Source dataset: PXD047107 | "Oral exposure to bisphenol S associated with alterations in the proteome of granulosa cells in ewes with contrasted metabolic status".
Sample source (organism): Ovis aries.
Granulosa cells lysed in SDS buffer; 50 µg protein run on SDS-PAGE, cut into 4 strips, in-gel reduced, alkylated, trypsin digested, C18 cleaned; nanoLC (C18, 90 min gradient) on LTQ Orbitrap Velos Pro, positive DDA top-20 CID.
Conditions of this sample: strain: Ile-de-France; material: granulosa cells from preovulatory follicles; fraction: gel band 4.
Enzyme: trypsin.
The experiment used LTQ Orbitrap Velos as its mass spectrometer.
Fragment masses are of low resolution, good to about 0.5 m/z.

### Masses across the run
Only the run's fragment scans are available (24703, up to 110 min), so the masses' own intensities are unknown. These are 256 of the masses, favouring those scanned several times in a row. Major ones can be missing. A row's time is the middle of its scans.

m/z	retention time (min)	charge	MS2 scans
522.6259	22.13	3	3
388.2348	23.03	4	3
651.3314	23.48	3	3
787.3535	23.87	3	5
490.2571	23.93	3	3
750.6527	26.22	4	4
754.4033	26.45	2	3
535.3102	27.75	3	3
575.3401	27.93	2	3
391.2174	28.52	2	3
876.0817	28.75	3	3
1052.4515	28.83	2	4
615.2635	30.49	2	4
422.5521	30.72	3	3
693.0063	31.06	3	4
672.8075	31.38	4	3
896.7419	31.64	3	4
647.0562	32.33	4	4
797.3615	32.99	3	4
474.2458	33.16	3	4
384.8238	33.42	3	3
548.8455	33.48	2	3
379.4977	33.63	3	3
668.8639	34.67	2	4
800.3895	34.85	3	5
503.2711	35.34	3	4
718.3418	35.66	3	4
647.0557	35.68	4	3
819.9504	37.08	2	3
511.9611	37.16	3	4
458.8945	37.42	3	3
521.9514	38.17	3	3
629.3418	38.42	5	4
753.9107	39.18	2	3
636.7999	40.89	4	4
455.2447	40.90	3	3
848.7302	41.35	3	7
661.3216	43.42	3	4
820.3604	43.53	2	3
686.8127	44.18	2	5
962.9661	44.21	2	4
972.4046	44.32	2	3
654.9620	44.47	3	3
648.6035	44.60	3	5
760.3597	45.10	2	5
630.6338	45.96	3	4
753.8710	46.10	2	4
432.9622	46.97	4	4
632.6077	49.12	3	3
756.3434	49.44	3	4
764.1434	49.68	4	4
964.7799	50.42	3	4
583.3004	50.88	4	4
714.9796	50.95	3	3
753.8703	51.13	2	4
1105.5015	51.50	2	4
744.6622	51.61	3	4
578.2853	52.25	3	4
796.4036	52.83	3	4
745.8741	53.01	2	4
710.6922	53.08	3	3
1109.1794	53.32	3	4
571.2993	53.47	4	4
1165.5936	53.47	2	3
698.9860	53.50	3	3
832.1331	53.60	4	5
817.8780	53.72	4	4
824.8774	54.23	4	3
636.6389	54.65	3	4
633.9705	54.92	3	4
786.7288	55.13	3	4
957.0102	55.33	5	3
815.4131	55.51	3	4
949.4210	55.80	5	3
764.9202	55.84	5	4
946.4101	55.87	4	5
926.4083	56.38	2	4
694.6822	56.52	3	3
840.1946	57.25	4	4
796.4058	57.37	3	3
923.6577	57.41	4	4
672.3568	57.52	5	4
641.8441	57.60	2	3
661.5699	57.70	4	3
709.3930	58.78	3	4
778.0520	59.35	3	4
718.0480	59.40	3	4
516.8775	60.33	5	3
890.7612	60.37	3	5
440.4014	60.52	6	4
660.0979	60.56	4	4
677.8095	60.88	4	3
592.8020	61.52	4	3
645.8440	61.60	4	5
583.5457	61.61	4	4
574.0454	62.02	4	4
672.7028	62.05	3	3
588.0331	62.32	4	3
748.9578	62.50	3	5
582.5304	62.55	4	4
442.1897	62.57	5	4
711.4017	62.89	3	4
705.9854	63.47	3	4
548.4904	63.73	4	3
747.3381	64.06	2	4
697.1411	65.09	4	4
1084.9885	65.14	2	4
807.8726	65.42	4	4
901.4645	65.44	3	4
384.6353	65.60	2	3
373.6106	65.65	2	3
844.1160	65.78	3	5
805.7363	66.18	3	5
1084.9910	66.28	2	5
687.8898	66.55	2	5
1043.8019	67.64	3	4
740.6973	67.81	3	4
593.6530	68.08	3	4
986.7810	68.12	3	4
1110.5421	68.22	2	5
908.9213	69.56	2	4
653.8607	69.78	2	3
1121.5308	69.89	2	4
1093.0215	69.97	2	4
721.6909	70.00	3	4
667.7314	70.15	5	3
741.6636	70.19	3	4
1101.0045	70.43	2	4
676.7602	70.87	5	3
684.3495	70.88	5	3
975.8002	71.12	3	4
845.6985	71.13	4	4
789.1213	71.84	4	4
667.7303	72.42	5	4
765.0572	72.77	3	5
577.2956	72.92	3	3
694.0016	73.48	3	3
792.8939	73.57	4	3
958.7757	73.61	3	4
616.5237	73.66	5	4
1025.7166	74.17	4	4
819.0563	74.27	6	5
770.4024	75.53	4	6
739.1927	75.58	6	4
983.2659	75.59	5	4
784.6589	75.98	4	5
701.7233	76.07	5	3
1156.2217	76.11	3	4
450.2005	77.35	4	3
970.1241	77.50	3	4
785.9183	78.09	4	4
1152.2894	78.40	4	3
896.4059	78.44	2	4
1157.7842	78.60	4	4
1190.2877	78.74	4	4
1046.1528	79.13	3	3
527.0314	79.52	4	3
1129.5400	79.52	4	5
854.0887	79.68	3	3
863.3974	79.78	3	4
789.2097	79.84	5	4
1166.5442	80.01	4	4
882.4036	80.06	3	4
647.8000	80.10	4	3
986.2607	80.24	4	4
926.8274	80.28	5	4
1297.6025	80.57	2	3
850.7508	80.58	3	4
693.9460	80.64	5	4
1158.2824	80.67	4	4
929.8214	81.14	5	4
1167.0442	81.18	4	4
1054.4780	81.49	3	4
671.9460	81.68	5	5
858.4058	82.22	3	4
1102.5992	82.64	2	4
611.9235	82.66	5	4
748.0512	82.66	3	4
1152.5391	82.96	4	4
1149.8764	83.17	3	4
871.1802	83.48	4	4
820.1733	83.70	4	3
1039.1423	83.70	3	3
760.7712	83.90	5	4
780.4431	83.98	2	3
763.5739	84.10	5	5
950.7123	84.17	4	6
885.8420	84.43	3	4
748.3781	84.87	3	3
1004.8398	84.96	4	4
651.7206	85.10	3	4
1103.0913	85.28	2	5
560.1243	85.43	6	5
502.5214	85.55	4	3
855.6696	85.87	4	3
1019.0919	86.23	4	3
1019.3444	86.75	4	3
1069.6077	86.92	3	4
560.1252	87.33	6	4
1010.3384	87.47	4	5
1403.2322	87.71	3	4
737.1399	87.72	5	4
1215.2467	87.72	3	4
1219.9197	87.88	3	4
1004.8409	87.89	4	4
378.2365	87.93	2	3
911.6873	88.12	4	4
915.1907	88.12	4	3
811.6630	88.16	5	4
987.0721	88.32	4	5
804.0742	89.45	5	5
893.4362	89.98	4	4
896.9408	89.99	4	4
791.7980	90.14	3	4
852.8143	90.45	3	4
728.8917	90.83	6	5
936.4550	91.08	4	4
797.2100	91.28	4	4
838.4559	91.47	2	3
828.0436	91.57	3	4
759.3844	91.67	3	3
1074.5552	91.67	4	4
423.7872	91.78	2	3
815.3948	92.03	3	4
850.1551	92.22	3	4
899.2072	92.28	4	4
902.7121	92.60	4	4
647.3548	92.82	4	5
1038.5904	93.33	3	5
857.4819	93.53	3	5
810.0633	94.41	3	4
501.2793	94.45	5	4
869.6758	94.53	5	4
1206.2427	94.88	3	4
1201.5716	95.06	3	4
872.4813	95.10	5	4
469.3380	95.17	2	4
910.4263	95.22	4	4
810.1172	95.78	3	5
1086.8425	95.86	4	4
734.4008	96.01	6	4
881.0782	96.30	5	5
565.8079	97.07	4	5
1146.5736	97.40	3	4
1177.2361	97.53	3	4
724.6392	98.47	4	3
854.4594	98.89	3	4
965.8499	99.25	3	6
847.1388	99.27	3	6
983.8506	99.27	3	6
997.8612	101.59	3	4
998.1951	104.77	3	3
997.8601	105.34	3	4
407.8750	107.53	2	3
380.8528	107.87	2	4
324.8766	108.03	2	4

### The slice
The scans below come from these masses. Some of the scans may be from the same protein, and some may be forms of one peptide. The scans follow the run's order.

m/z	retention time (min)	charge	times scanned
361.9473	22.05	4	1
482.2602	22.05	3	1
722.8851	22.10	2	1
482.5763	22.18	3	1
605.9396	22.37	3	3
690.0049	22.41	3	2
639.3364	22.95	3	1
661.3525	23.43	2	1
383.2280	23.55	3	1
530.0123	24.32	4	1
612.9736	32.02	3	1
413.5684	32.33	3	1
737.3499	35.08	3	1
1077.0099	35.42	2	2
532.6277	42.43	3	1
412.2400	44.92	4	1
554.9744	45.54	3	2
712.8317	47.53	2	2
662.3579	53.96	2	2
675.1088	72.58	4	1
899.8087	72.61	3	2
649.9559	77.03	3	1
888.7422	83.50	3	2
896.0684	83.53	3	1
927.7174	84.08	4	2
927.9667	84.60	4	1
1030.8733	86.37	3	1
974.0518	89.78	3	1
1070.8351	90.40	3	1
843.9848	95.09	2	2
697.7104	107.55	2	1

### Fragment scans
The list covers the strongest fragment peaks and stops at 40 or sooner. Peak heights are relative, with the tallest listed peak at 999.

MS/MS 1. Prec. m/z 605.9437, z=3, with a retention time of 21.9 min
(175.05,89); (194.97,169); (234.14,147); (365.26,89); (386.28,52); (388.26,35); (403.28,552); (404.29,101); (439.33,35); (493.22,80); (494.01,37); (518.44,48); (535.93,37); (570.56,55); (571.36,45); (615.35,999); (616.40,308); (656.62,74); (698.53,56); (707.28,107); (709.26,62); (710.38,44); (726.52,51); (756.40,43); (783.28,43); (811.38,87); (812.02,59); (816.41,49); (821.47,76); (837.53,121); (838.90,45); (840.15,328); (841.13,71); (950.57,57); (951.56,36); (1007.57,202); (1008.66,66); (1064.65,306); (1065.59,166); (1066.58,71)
Ions assigned: 175.05: y1 | 194.97: b2 | 234.14: b3-18 | 365.26: b4 | 386.28: y3-17 | 403.28: y3 | 404.29: y3 13C | 493.22: b5 | 518.44: y4 | 615.35: y5 | 616.40: y5 13C | 698.53: b12-18^2+ | 707.28: b12^2+ | 726.52: y11^2+ | 811.38: y13^2+ | 816.41: b7 | 821.47: b14^2+ | 840.15: y14^2+
Best candidate: HGGLQYC[+57.0215]RNDPDVER, probability 0.99
From: Prostaglandin E synthase (JEQ12_013481, A0A6P7DTI8)

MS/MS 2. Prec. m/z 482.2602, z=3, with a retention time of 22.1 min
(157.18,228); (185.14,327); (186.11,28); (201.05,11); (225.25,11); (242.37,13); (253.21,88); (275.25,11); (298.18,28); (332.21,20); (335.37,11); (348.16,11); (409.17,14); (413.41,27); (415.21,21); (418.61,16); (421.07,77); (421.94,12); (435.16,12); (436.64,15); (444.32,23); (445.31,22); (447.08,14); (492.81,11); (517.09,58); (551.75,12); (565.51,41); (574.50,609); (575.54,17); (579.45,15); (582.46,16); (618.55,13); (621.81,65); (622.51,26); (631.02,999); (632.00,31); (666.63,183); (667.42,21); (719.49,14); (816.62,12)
Ions assigned: 157.18: a2 | 185.14: b2 | 298.18: b3 | 413.41: b4 | 421.07: y12^3+ | 517.09: y10^2+ | 574.50: y11^2+ | 621.81: y12-18^2+ | 631.02: y12^2+ | 666.63: y13^2+
Best candidate: LAIDGQQHHLGGAK, probability 0.99
From: Fibrinogen gamma chain (FGG, A0AC11BYL8)

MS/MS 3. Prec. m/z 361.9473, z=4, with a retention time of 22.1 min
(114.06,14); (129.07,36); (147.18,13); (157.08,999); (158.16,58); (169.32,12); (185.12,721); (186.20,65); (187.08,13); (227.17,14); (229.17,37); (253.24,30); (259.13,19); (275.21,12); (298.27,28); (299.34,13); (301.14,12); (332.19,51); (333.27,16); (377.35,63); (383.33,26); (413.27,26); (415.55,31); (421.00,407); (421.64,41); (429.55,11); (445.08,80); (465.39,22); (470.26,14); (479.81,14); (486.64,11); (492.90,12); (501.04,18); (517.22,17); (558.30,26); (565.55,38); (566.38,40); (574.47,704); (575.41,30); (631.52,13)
Same neutral mass as scan 2, in a different charge state and at about the same time. Shared peaks include scan 2's b2, b3, b4, y11^2+ and y12^3+.
Ions assigned: 129.07: y1-18 | 157.08: a2 | 185.12: b2 | 298.27: b3 | 332.19: y4 | 413.27: b4 | 421.00: y12^3+ | 574.47: y11^2+
Best candidate: LAIDGQQHHLGGAK, probability 0.99
From: Fibrinogen gamma chain (FGG, A0AC11BYL8)

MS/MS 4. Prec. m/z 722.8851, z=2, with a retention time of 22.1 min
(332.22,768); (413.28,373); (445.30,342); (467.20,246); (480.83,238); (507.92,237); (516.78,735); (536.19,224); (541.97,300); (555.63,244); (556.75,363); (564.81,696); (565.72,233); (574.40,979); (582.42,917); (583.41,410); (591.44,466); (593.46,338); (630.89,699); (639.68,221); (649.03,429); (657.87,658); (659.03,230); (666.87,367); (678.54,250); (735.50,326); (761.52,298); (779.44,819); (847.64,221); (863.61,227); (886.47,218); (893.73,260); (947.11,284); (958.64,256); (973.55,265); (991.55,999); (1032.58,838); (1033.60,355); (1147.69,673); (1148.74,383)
The same neutral mass as scan 2, in a different charge state and at about the same time. Recurring here: scan 2's b4, y10^2+, y11^2+ and y12^2+.
Ions assigned: 332.22: y4 | 413.28: b4 | 445.30: y5 | 516.78: y10^2+ | 574.40: y11^2+ | 582.42: y6 | 583.41: y6 13C | 630.89: y12^2+ | 847.64: y8 | 863.61: b8 | 1032.58: y10 | 1033.60: y10 13C | 1147.69: y11 | 1148.74: y11 13C
Best candidate: LAIDGQQHHLGGAK, probability 0.99
From: Fibrinogen gamma chain (FGG, A0AC11BYL8)

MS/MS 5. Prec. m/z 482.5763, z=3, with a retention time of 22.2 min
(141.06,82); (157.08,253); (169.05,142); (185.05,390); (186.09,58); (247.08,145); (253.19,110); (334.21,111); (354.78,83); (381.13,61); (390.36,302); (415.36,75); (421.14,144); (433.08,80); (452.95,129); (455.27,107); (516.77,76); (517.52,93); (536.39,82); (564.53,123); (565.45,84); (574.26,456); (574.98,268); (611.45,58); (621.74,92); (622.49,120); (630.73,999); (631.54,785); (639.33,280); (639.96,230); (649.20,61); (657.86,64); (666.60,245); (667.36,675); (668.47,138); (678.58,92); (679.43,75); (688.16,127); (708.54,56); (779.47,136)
Ions assigned: 141.06: a2 | 169.05: b2 | 247.08: y2 | 334.21: y6^2+ | 381.13: b9-18^2+ | 390.36: b9^2+ | 455.27: y4 | 516.77: y11-18^2+ | 536.39: a6 | 564.53: b6 or b12^2+ | 639.33: y13^2+ | 657.86: b14^2+ | 667.36: y6 | 668.47: y6 13C | 678.58: b8 | 688.16: y14^2+ | 779.47: b9
Best candidate: APARPAGGTPDHADL, probability 0.99
From: Selenoprotein M (SELENOM, A0AC11C4X2)

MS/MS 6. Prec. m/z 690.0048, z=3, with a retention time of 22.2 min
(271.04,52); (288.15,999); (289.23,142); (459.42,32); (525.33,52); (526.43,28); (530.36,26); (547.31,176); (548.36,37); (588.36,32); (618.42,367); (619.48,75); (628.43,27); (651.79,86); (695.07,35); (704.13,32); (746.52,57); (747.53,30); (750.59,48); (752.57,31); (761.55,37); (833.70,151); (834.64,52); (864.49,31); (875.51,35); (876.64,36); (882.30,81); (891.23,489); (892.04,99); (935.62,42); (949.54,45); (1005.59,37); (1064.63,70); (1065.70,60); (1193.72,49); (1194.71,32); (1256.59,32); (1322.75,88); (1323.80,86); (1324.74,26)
Ions assigned: 288.15: y2 | 459.42: b9-18^2+ | 525.33: b5 | 530.36: y5-17 | 547.31: y5 | 548.36: y5 13C | 618.42: y6 | 619.48: y6 13C | 651.79: y18^3+ or y12-17^2+ | 746.52: y7 | 747.53: y7 13C | 750.59: b7 | 752.57: b14-18^2+ | 761.55: b14^2+ | 833.70: b16^2+ | 864.49: b8 | 875.51: y8 | 882.30: b17-18^2+ | 891.23: b17^2+ | 935.62: b9 | 1064.63: b10 | 1065.70: b10 13C | 1193.72: b11 | 1194.71: b11 13C | 1322.75: b12 | 1323.80: b12 13C
Best candidate: DGPVRPQNAEEEKAGSDLR, probability 0.99
From: Zinc transporter SLC39A7 (JEQ12_010242, A0A835ZV02)

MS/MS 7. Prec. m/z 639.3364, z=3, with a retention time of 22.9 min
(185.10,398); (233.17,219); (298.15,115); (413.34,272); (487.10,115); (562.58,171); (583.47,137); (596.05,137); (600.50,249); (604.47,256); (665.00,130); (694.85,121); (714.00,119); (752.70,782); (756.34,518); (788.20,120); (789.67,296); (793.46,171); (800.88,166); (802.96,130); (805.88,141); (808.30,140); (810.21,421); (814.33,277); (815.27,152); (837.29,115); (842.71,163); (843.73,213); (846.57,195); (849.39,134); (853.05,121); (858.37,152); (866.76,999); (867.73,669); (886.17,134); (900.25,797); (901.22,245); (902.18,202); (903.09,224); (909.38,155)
Ions assigned: 185.10: b2 | 233.17: y2 | 298.15: b3 | 413.34: b4 | 600.50: b18^3+ or y6-17 | 752.70: y15^2+ | 810.21: y16^2+ | 814.33: b16^2+ | 842.71: b17^2+ | 866.76: y17^2+ | 900.25: b18^2+
Best candidate: LAIDGQQ[+0.9840]HHLGGAKKAGDV, probability 0.30 / LAIDGQ[+0.9840]QHHLGGAKKAGDV, probability 0.25
These differ only in where the modification sits.
From: Fibrinogen gamma chain (FGG, A0AC11BYL8), if the peptide is right

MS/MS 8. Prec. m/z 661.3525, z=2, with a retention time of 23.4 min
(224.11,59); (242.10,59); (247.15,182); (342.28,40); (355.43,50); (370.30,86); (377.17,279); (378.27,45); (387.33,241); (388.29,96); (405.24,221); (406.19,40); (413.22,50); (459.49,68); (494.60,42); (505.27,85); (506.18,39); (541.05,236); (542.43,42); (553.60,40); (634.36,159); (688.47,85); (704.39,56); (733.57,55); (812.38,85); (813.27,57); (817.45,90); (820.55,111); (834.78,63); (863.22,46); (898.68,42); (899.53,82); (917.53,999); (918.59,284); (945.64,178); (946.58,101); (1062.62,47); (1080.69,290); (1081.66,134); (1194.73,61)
Ions assigned: 224.11: b2-18 | 242.10: b2 | 377.17: y4 | 378.27: y4 13C | 387.33: b3-18 | 405.24: b3 | 406.19: b3 13C | 459.49: y9^2+ | 505.27: y5 | 506.18: y5 13C | 541.05: y10^2+ | 634.36: y6 | 688.47: b6 | 733.57: y7 | 817.45: b7 | 820.55: y8 | 899.53: y9-18 | 917.53: y9 | 918.59: y9 13C | 945.64: b8 | 946.58: b8 13C | 1062.62: y10-18 | 1080.69: y10 | 1081.66: y10 13C
Best candidate: KLYPSVEKPSSS, probability 0.99
From: Mitochondrial fission process protein 1 (JEQ12_007466, A0A835ZQ77)

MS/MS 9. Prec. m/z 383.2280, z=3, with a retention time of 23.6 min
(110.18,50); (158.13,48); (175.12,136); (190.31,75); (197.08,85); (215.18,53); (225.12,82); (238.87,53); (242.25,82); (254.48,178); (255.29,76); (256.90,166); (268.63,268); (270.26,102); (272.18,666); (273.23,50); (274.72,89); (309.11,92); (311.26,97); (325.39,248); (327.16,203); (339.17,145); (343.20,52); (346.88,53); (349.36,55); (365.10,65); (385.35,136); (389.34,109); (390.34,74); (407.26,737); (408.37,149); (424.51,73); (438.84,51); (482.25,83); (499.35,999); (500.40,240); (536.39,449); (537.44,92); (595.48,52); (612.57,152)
Ions assigned: 110.18: immonium H | 158.13: y1-17 | 175.12: y1 | 242.25: a2 | 268.63: b4^2+ | 270.26: b2 | 272.18: y2 | 385.35: y3 | 389.34: b3-18 | 407.26: b3 | 408.37: b3 13C | 438.84: b7^2+ | 499.35: y4 | 500.40: y4 13C | 536.39: b4 | 537.44: b4 13C | 612.57: y5
Best candidate: RIHELNLPR, probability 0.99
From: Serpin domain-containing protein (JEQ12_008023, A0A835ZX46)

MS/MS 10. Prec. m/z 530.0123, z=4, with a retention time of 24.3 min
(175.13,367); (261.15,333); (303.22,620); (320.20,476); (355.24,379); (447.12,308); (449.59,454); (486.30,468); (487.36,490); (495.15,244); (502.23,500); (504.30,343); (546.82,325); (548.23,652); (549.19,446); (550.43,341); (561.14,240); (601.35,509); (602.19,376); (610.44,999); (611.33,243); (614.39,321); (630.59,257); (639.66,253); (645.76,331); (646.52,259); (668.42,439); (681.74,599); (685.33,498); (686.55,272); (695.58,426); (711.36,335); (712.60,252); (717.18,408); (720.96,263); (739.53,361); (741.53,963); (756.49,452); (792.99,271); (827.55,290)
Ions assigned: none made
Best candidate: no reliable match

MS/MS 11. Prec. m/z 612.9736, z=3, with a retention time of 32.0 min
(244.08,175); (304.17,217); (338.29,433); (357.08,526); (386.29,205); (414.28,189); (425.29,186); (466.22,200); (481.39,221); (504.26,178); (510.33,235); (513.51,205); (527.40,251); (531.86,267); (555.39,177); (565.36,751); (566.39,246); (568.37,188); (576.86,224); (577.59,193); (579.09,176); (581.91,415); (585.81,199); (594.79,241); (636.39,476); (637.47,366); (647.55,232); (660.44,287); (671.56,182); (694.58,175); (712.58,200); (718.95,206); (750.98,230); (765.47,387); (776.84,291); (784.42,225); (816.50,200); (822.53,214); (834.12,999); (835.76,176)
Ions assigned: 338.29: y2 | 414.28: b4 | 510.33: b5-17 | 527.40: b5 | 565.36: y4 | 566.39: y4 13C | 636.39: y5 | 712.58: y12^2+ | 765.47: y6 | 834.12: y14^2+
Best candidate: AVDQLNEKSSEANLYR, probability 0.99
From: Cathelin-related peptide SC5 (P49929)

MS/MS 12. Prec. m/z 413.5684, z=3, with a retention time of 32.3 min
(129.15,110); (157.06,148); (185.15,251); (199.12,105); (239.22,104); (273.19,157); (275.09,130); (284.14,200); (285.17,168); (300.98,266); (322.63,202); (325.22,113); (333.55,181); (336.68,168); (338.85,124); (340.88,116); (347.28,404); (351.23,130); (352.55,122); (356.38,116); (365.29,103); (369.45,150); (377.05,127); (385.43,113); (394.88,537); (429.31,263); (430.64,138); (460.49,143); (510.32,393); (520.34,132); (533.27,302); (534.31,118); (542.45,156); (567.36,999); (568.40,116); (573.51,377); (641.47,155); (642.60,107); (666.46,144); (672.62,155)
Ions assigned: 284.14: y5^2+ | 347.28: y3 | 365.29: b7^2+ | 460.49: b4 | 510.32: y4 | 520.34: y9^2+ | 533.27: b10^2+ | 567.36: y5 | 568.40: y5 13C | 573.51: b5 | 666.46: y6
Best candidate: AKYPIVGYTAR, probability 0.99
From: Neudesin (JEQ12_003979, A0A6P7D1P2)

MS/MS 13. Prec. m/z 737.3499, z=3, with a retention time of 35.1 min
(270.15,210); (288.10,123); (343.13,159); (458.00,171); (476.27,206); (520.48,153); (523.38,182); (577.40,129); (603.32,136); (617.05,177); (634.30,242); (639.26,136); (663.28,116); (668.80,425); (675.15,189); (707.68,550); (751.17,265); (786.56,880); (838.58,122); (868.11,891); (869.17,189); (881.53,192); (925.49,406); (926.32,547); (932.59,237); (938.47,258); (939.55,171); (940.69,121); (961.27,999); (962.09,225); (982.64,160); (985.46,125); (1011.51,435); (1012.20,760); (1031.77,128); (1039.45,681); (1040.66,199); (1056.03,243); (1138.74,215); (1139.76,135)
Ions assigned: 343.13: b4-18 | 476.27: b5 | 520.48: y8^2+ | 523.38: y3 | 577.40: b11-18^2+ | 634.30: y10^2+ | 639.26: b6 | 707.68: y11^2+ | 751.17: y12^2+ | 786.56: y13^2+ | 868.11: y14^2+ | 881.53: y6 | 925.49: y15^2+ | 938.47: y7 | 939.55: y7 13C | 961.27: y16^2+ | 1011.51: y17^2+ | 1039.45: y8 | 1138.74: y9 | 1139.76: y9 13C
Best candidate: TSTADYASFKVTGENDK[+57.0215]YR, probability 0.65
From: Fibrinogen gamma chain (FGG, A0AC11BYL8), if the peptide is right

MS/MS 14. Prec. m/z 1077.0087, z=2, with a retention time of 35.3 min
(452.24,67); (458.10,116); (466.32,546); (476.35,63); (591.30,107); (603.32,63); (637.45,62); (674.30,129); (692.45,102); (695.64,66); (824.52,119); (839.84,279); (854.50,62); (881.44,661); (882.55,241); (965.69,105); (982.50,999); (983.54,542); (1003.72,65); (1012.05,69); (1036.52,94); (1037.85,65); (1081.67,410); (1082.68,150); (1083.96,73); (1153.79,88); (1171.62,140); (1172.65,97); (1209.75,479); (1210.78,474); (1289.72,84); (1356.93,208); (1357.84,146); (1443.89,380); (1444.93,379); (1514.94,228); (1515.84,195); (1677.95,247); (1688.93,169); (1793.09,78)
Ions assigned: 458.10: b5-18 | 466.32: y3 | 476.35: b5 | 692.45: b7-18 | 695.64: y5 | 824.52: y6 | 839.84: y14^2+ | 881.44: y7 | 882.55: y7 13C | 965.69: y8-17 | 982.50: y8 | 983.54: y8 13C | 1081.67: y9 | 1082.68: y9 13C | 1153.79: b11-18 | 1171.62: b11 | 1172.65: b11 13C | 1209.75: y10 | 1356.93: y11 | 1357.84: y11 13C | 1443.89: y12 | 1444.93: y12 13C | 1514.94: y13 | 1515.84: y13 13C | 1677.95: y14 | 1793.09: y15
Best candidate: TSTADYASFKVTGENDKYR, probability 0.99
From: Fibrinogen gamma chain (FGG, A0AC11BYL8)

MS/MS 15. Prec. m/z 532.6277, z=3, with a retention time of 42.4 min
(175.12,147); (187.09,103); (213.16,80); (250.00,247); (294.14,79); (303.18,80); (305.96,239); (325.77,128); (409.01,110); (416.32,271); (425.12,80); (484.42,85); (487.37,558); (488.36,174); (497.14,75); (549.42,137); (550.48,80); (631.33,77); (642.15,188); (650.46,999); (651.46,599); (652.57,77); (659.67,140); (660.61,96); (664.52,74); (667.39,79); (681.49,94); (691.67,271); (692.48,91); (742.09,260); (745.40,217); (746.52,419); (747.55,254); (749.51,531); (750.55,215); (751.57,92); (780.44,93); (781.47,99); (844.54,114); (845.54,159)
Ions assigned: 175.12: y1 | 213.16: b2-17 | 303.18: y2 | 325.77: y5^2+ | 416.32: y3 | 425.12: y7^2+ | 484.42: b5-17 | 487.37: y4 | 488.36: y4 13C | 650.46: y5 | 749.51: y6 | 750.55: y6 13C
Best candidate: KTVTAMDVVYALQR via the M+1 peak, probability 0.99
From: Histone H2A (JEQ12_010667, A0A836CTR7)

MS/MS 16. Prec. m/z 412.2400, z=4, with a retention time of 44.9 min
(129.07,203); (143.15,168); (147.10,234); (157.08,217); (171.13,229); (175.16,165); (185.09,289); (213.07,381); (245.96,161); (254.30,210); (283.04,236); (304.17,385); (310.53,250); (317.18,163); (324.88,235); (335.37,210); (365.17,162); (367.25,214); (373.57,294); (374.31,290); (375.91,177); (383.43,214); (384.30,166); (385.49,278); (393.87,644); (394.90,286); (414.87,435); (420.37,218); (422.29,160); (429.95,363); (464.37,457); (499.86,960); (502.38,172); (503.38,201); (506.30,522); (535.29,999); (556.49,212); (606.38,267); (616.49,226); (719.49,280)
Ions assigned: 157.08: y1-18 | 175.16: y1 | 324.88: b6^2+ | 365.17: b3 | 374.31: y3 | 414.87: y7^2+ | 464.37: b4 or y8^2+ | 499.86: y9^2+ | 503.38: y4 | 535.29: b5 | 556.49: y10^2+ | 616.49: y5 | 719.49: b7
Best candidate: LNHVAIAVPDLEKAR, probability 0.99
From: Methylmalonyl-CoA epimerase (MCEE, A0AC11CI46)

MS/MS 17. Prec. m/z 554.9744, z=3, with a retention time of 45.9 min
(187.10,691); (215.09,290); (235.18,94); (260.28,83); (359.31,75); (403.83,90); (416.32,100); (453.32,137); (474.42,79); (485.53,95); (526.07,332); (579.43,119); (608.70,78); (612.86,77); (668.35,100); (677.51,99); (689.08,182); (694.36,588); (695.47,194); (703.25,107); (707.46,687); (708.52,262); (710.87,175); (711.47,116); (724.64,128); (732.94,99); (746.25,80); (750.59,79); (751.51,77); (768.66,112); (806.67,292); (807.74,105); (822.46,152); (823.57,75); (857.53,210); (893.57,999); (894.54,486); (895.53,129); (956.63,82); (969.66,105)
Ions assigned: none made
Best candidate: no peptide assigned

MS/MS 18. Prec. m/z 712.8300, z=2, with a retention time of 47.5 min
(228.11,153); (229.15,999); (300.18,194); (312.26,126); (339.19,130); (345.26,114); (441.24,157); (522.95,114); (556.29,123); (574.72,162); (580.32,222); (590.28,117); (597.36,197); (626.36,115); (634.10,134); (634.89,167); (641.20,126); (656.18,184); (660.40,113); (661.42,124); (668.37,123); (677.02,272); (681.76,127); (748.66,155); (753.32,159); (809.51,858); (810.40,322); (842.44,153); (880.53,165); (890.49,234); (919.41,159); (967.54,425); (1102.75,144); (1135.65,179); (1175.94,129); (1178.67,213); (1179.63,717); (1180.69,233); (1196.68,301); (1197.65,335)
Ions assigned: 228.11: b2 | 229.15: y2 | 300.18: y3 | 312.26: b3-17 | 441.24: b4-17 | 809.51: y8 | 810.40: y8 13C | 880.53: y9 | 919.41: b9-18 | 967.54: y10 | 1178.67: b12-18 | 1179.63: b12-17 or y12-18 | 1196.68: b12 | 1197.65: y12
Best candidate: QVTESAPDSSTAPL plus a sodium ion in place of a proton (+21.982 Da), site not determined, probability 0.40
From: Uncharacterized protein (CUTA, A0AC11DG96), if the peptide is right

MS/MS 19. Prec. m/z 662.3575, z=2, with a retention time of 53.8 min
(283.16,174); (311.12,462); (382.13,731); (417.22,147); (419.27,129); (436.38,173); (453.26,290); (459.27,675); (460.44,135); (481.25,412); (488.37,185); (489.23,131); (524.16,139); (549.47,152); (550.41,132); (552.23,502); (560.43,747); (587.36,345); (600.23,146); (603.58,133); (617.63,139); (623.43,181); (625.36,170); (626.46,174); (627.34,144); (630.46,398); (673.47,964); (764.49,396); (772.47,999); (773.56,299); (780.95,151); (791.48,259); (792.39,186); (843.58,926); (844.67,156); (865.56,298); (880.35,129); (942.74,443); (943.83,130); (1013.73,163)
Ions assigned: 283.16: a2 | 311.12: b2 | 382.13: b3 | 453.26: a4 | 459.27: y4 | 460.44: y4 13C | 481.25: b4 | 552.23: b5 | 560.43: y5 | 623.43: a6 | 673.47: y6 | 764.49: b7 | 772.47: y7 | 773.56: y7 13C | 843.58: y8 | 844.67: y8 13C | 865.56: b8 | 942.74: y9 | 943.83: y9 13C | 1013.73: y10
Best candidate: M[+15.9949]YAVAVITGQVR, probability 0.99
From: Prostaglandin E synthase (JEQ12_013481, A0A6P7DTI8)

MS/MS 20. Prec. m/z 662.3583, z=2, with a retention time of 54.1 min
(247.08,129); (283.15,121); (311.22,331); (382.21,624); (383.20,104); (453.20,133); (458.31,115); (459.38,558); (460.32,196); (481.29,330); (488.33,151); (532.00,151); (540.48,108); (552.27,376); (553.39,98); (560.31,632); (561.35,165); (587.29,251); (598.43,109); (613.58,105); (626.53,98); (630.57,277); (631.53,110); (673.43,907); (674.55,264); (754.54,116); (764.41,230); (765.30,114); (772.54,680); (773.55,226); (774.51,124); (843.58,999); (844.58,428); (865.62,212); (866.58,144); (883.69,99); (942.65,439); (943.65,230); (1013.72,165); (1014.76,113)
Same precursor as scan 19 and at about the same time. Shared peaks include that scan's b8, y4, y5, y6, y7, y8, y9 and y10.
Ions assigned: 283.15: a2 | 311.22: b2 | 382.21: b3 | 383.20: b3 13C | 453.20: a4 | 459.38: y4 | 460.32: y4 13C | 481.29: b4 | 552.27: b5 | 553.39: b5 13C | 560.31: y5 | 561.35: y5 13C | 673.43: y6 | 674.55: y6 13C | 754.54: y7-18 | 764.41: b7 | 765.30: b7 13C | 772.54: y7 | 773.55: y7 13C | 843.58: y8 | 844.58: y8 13C | 865.62: b8 | 866.58: b8 13C | 942.65: y9 | 943.65: y9 13C | 1013.72: y10 | 1014.76: y10 13C
Best candidate: M[+15.9949]YAVAVITGQVR, probability 0.99
From: Prostaglandin E synthase (JEQ12_013481, A0A6P7DTI8)

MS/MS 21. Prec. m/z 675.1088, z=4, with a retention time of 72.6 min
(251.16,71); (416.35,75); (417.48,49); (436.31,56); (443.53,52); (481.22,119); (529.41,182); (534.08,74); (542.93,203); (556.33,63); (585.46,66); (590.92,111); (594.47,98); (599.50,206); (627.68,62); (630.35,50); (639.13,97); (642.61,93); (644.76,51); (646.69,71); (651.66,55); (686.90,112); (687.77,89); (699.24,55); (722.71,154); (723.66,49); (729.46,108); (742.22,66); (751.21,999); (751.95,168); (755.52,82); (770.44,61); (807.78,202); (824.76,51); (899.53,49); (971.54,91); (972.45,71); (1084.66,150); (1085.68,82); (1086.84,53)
Ions assigned: 416.35: y3 | 443.53: y7^2+ | 529.41: y4 | 542.93: b10^2+ | 556.33: b5 | 599.50: b11^2+ or a6 | 686.90: y12^2+ | 722.71: y13^2+ | 729.46: y6 | 751.21: y14^2+ | 755.52: b7 | 807.78: y15^2+ | 971.54: b9 | 972.45: b9 13C | 1084.66: b10 | 1085.68: b10 13C
Best candidate: ANLEKAQSELLGAADEATRAEIQIR, probability 0.99
From: ATP synthase F(1) complex subunit delta, mitochondrial (JEQ12_016755, A0A8N7XJE2)

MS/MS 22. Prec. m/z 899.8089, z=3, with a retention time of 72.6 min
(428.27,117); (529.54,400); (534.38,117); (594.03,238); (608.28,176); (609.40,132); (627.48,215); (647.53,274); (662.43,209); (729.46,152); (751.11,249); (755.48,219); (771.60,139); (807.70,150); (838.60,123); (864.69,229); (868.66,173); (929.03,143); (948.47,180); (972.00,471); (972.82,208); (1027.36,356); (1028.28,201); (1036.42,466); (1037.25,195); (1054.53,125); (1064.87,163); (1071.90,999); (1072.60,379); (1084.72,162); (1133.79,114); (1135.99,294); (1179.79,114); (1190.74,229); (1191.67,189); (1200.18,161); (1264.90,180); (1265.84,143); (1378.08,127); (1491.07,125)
Same neutral mass as scan 21, at another charge and at about the same time. Shared peaks include scan 21's b7, b10, y4, y6, y14^2+ and y15^2+.
Ions assigned: 428.27: b4 | 529.54: y4 | 594.03: y10^2+ | 627.48: b6 | 729.46: y6 | 751.11: y14^2+ | 755.48: b7 | 807.70: y15^2+ | 838.60: y23^3+ | 868.66: y7-17 | 972.00: y18^2+ | 1027.36: y19-18^2+ | 1036.42: y19^2+ | 1071.90: y20^2+ | 1084.72: b10 | 1135.99: y21^2+ | 1179.79: b11-18 | 1200.18: y22^2+
Best candidate: ANLEKAQSELLGAADEATRAEIQIR, probability 0.90
From: ATP synthase F(1) complex subunit delta, mitochondrial (JEQ12_016755, A0A8N7XJE2)

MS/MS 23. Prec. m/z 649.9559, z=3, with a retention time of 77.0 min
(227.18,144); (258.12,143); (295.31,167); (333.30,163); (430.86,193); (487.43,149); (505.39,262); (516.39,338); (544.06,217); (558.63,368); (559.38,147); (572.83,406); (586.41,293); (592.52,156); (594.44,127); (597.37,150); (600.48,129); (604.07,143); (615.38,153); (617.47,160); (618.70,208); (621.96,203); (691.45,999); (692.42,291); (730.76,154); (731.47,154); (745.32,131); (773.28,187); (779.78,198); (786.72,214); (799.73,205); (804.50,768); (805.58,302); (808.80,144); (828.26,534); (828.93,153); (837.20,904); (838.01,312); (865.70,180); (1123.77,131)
Ions assigned: 258.12: b3-18 | 333.30: y2 | 430.86: b8^2+ | 505.39: y4 | 516.39: b10^2+ | 572.83: b11^2+ | 691.45: y5 | 692.42: y5 13C | 731.47: y12^2+ | 804.50: y6 | 805.58: y6 13C | 808.80: b15^2+ | 837.20: y14^2+
Best candidate: SSTPNGYDNGIIWATWK plus a calcium ion in place of two protons (+37.947 Da), site not determined, probability 0.40
From: Fibrinogen gamma chain (FGG, A0AC11BYL8), if the peptide is right

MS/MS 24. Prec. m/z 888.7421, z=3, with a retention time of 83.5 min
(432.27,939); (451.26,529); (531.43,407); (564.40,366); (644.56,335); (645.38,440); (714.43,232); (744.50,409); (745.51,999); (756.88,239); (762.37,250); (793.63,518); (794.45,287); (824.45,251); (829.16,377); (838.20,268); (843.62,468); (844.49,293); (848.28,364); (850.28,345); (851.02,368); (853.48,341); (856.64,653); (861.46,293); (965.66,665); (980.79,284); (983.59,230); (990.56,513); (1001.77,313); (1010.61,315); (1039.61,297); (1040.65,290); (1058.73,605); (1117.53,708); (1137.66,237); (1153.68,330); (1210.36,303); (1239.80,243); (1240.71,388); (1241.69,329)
Ions assigned: 432.27: y4 | 531.43: y5 | 644.56: y6 | 645.38: b6-18 | 744.50: b7-18 | 745.51: y7 | 762.37: b7 | 838.20: y14^2+ | 850.28: b14^2+ | 861.46: b8 | 965.66: y9 | 990.56: b9 | 1001.77: y17^2+ | 1153.68: b10 | 1210.36: b21^2+
Best candidate: EIFGTDVVEYEC[+57.0215]QEGYTLVGEAR, probability 0.99
From: Sushi domain-containing protein (JEQ12_003532, A0A836CWY9)

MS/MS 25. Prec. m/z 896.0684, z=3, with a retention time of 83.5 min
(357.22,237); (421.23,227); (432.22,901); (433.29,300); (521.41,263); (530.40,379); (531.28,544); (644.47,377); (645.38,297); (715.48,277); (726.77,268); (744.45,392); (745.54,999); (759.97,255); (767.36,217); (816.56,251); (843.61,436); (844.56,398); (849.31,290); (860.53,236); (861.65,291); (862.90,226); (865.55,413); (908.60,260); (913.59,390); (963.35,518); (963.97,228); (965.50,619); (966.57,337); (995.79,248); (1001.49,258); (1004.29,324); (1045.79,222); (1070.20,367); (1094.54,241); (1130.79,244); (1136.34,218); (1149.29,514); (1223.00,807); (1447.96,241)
Relative to scan 24, the neutral mass is about 21.98 Da heavier. Recurring here: that scan's y4, y5, y6, y7 and y9. Moved by the same mass, divided by the ion's charge: that scan's y14^2+ to 849.31.
Ions assigned: 357.22: y3-18 | 432.22: y4 | 433.29: y4 13C | 530.40: b5-18 | 531.28: y5 | 644.47: y6 | 744.45: b7-18 | 745.54: y7 | 767.36: y13^2+ | 843.61: b8-18 | 849.31: y14^2+ | 861.65: b14^2+ or b8 | 908.60: y8 | 913.59: y15^2+ | 963.35: y16^2+ | 965.50: y9 | 966.57: y9 13C | 1070.20: y18^2+ | 1094.54: y10 | 1149.29: y20^2+ | 1223.00: y21^2+
Best candidate: EIFGTDVVEYEC[+57.0215]QEGYTLVGEAR with a sodium ion in place of a proton (+21.982 Da); the site is not settled, probability 0.90
From: Sushi domain-containing protein (JEQ12_003532, A0A836CWY9)

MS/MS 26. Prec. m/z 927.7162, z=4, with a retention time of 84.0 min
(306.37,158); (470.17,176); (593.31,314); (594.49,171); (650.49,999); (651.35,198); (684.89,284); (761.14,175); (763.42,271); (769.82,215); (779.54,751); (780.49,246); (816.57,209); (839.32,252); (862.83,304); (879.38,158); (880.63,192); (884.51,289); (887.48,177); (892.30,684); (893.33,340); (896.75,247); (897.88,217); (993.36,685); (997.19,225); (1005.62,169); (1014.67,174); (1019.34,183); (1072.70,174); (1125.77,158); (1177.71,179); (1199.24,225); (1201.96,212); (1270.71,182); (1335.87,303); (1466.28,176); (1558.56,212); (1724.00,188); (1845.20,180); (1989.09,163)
Ions assigned: 593.31: y5 | 650.49: y6 | 651.35: y6 13C | 769.82: b13^2+ | 779.54: y7 | 780.49: y7 13C | 862.83: b14^2+ | 892.30: b23^3+ or y8 | 993.36: y19^2+ | 1199.24: y32^3+ | 1558.56: b28^2+ | 1724.00: b14 or b31^2+
Best candidate: LPEEWSQWLSHSGWPGYVRPLPAAAIEGPAYSR, probability 0.90
From: Heat shock protein beta-1 (JEQ12_012626, A0A6P7DEW2)

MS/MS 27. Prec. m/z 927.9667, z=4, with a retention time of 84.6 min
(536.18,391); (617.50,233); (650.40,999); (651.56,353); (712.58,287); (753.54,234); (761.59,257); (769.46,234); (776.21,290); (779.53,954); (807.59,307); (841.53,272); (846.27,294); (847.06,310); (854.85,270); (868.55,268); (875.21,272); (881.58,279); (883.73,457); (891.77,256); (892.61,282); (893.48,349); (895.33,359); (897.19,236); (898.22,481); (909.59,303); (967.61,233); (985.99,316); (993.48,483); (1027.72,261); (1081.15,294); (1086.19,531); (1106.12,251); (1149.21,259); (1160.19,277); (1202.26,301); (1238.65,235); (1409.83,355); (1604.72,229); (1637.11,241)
Ions assigned: 650.40: y6 | 651.56: y6 13C | 761.59: y7-18 | 769.46: b13^2+ | 779.53: y7 | 868.55: b22^3+ | 892.61: y8 | 993.48: y19^2+ | 1086.19: y20^2+ | 1238.65: b10-18
Best candidate: LPEEWSQWLSHSGWPGYVRPLPAAAIEGPAYSR via the M+1 peak, probability 0.90
From: Heat shock protein beta-1 (JEQ12_012626, A0A6P7DEW2)

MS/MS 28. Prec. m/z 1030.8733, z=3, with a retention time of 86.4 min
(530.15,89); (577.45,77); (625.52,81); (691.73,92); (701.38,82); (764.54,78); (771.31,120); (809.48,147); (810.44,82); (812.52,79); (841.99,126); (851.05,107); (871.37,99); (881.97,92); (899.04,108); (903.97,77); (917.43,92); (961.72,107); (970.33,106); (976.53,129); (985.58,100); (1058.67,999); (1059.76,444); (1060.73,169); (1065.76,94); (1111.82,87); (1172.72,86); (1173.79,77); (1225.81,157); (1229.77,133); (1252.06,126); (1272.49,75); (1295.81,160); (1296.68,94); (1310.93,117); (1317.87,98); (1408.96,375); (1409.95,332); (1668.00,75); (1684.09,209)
Ions assigned: 530.15: y8^2+ | 812.52: b7 | 841.99: y14^2+ | 961.72: y7 | 1058.67: y8 | 1059.76: y8 13C | 1065.76: b20^2+ | 1172.72: y9 | 1173.79: y9 13C | 1229.77: y10 | 1295.81: b12 | 1296.68: b12 13C | 1408.96: b13 | 1409.95: b13 13C
Best candidate: SVHPYEVAEVIALPVEQGNPPYLQWVR, probability 0.90
From: Uncharacterized protein (CUTA, A0AC11DG96)

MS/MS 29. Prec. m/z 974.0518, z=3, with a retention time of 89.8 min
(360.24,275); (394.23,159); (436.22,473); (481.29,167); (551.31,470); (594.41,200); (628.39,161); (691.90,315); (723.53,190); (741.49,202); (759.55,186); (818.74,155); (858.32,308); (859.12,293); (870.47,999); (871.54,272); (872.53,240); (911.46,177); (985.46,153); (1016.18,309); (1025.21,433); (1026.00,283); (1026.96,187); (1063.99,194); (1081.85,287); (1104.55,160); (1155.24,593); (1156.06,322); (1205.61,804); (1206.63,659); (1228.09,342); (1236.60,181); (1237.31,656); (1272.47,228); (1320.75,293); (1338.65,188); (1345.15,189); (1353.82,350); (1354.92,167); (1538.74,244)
Ions assigned: 360.24: b3-18 | 436.22: y4 | 551.31: y5 | 594.41: b5-18 | 691.90: b13^2+ | 723.53: y7 | 741.49: b6-18 | 759.55: b6 | 858.32: b16^2+ | 870.47: y8 | 871.54: y8 13C | 985.46: y9 | 1025.21: y20^2+ | 1081.85: y21^2+ | 1155.24: y22^2+ | 1205.61: y11 | 1206.63: y11 13C | 1236.60: y23^2+ | 1272.47: y24^2+ | 1353.82: y25^2+ | 1538.74: y14
Best candidate: LTYAYFIGGDAGDAFDGYDFGDDSSDK, carrying a calcium ion in place of two protons (+37.947 Da) at an undetermined site, probability 0.90
From: Fibrinogen gamma chain (FGG, A0AC11BYL8)

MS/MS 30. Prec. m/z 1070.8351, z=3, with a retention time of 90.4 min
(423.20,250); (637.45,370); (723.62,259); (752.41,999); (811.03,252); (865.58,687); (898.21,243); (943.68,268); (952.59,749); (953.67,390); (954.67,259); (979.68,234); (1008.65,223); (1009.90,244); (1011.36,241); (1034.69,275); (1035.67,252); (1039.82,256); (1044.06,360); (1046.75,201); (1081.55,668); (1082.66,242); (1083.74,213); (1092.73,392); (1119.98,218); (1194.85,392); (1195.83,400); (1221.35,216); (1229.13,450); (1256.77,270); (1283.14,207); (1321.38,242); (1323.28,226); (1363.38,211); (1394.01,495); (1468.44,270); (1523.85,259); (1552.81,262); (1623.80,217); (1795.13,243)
Ions assigned: 423.20: y3 | 637.45: y5 | 752.41: y6 | 865.58: y7 | 898.21: y16^2+ | 943.68: b18^2+ | 952.59: y8 | 953.67: y8 13C | 1081.55: y9 | 1082.66: y9 13C | 1194.85: y10 | 1229.13: b23^2+ | 1394.01: b26^2+ | 1523.85: y13 | 1795.13: y16
Best candidate: M[+15.9949]SLDPADLTHDTTGLTAEELESLDDVFTR via the M+2 peak, probability 0.90
From: Neudesin (JEQ12_003979, A0A6P7D1P2)

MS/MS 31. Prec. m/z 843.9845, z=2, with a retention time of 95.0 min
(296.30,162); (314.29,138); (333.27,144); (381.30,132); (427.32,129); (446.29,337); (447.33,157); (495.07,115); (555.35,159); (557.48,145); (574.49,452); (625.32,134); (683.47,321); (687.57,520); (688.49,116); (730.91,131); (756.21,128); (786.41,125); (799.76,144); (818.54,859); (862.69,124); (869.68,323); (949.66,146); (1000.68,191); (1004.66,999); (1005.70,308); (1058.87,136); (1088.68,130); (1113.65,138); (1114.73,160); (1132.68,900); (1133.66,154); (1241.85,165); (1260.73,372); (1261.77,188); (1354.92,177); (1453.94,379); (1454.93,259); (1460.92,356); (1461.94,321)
Ions assigned: 296.30: b3-18 | 314.29: b3 | 333.27: y3 | 427.32: b4 | 446.29: y4 | 555.35: b5 | 557.48: y5-17 | 574.49: y5 | 683.47: b6 | 687.57: y6 | 688.49: y6 13C | 730.91: y12^2+ | 818.54: y7 | 869.68: b7 | 1000.68: b8 | 1004.66: y8 | 1005.70: y8 13C | 1113.65: b9 | 1114.73: y9-18 | 1132.68: y9 | 1133.66: y9 13C | 1241.85: b10 | 1260.73: y10 | 1261.77: y10 13C | 1354.92: b11 | 1453.94: b12 | 1454.93: b12 13C | 1460.92: y12 | 1461.94: y12 13C
Best candidate: LISLQQWMLQLVSK, probability 0.99
From: ATP synthase F(0) complex subunit a (MT-ATP6, O78752)

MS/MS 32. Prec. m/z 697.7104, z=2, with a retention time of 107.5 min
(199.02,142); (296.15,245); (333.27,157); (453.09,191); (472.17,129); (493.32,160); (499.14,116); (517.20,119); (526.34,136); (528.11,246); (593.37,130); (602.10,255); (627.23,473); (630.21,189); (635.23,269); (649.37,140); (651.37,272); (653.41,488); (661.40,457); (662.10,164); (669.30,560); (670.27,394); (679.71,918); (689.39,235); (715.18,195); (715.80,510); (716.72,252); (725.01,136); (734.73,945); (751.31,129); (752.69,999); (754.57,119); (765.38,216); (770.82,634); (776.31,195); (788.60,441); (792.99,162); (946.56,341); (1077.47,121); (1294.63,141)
Ions assigned: none made
Best candidate: unknown

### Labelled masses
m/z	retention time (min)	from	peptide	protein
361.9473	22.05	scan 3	LAIDGQQHHLGGAK	FGG
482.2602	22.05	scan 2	LAIDGQQHHLGGAK	FGG
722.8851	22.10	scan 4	LAIDGQQHHLGGAK	FGG
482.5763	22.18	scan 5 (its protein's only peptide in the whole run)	APARPAGGTPDHADL	SELENOM (rests on one peptide)
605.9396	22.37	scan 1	HGGLQYC[+57.0215]RNDPDVER	Prostaglandin E synthase (A0A6P7DTI8)
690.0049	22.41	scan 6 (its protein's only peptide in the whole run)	DGPVRPQNAEEEKAGSDLR	Zinc transporter SLC39A7 (A0A835ZV02) (rests on one peptide)
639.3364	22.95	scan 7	LAIDGQQ[+0.9840]HHLGGAKKAGDV (only a guess)	FGG, if the peptide is right
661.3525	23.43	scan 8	KLYPSVEKPSSS	Mitochondrial fission process protein 1 (A0A835ZQ77)
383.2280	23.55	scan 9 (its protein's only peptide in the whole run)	RIHELNLPR	Serpin domain-containing protein (A0A835ZX46) (rests on one peptide)
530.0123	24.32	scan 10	unassigned	-
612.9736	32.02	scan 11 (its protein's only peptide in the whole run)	AVDQLNEKSSEANLYR	Cathelin-related peptide SC5 (P49929) (rests on one peptide)
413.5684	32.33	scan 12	AKYPIVGYTAR	Neudesin (A0A6P7D1P2)
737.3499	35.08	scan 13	TSTADYASFKVTGENDK[+57.0215]YR (uncertain)	FGG, if the peptide is right
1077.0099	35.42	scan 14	TSTADYASFKVTGENDKYR	FGG
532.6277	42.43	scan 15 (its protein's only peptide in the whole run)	KTVTAMDVVYALQR via the M+1 peak	Histone H2A (A0A836CTR7) (rests on one peptide)
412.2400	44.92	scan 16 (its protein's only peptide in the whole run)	LNHVAIAVPDLEKAR	MCEE (rests on one peptide)
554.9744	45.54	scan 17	unassigned	-
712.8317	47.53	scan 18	QVTESAPDSSTAPL + a sodium ion in place of a proton (+21.982 Da) (site open) (only a guess)	CUTA, if the peptide is right
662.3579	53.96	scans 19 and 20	M[+15.9949]YAVAVITGQVR	Prostaglandin E synthase (A0A6P7DTI8)
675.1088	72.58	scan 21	ANLEKAQSELLGAADEATRAEIQIR	ATP synthase F(1) complex subunit delta, mitochondrial (A0A8N7XJE2)
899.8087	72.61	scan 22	ANLEKAQSELLGAADEATRAEIQIR	ATP synthase F(1) complex subunit delta, mitochondrial (A0A8N7XJE2)
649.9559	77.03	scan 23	SSTPNGYDNGIIWATWK plus a calcium ion in place of two protons (+37.947 Da), site not determined (only a guess)	FGG, if the peptide is right
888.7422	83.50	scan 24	EIFGTDVVEYEC[+57.0215]QEGYTLVGEAR	Sushi domain-containing protein (A0A836CWY9)
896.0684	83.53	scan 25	EIFGTDVVEYEC[+57.0215]QEGYTLVGEAR and a sodium ion in place of a proton (+21.982 Da), position not fixed by the fragments	Sushi domain-containing protein (A0A836CWY9)
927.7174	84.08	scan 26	LPEEWSQWLSHSGWPGYVRPLPAAAIEGPAYSR	Heat shock protein beta-1 (A0A6P7DEW2)
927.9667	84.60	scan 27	LPEEWSQWLSHSGWPGYVRPLPAAAIEGPAYSR via the M+1 peak	Heat shock protein beta-1 (A0A6P7DEW2)
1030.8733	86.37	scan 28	SVHPYEVAEVIALPVEQGNPPYLQWVR	CUTA
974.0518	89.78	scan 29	LTYAYFIGGDAGDAFDGYDFGDDSSDK with a calcium ion in place of two protons (+37.947 Da); the site is not settled	FGG
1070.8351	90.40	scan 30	M[+15.9949]SLDPADLTHDTTGLTAEELESLDDVFTR via the M+2 peak	Neudesin (A0A6P7D1P2)
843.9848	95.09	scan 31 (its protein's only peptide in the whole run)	LISLQQWMLQLVSK	MT-ATP6 (rests on one peptide)
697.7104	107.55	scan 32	unassigned	-

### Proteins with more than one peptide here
- Scans 1, 19 and 20: 2 peptides of Prostaglandin E synthase (JEQ12_013481, A0A6P7DTI8). These scans cover residues 28-39 and 54-68 of its 153 residues.
- Scans 2, 3, 4, 14 and 29: 3 peptides of Fibrinogen gamma chain (FGG, A0AC11BYL8). These scans cover residues 281-326 and 416-429 of its 434 residues. Scans 7, 13 and 23 may belong here too.
- Scans 12 and 30: 2 peptides of Neudesin (JEQ12_003979, A0A6P7D1P2). These scans cover residues 100-128 and 132-142 of its 169 residues.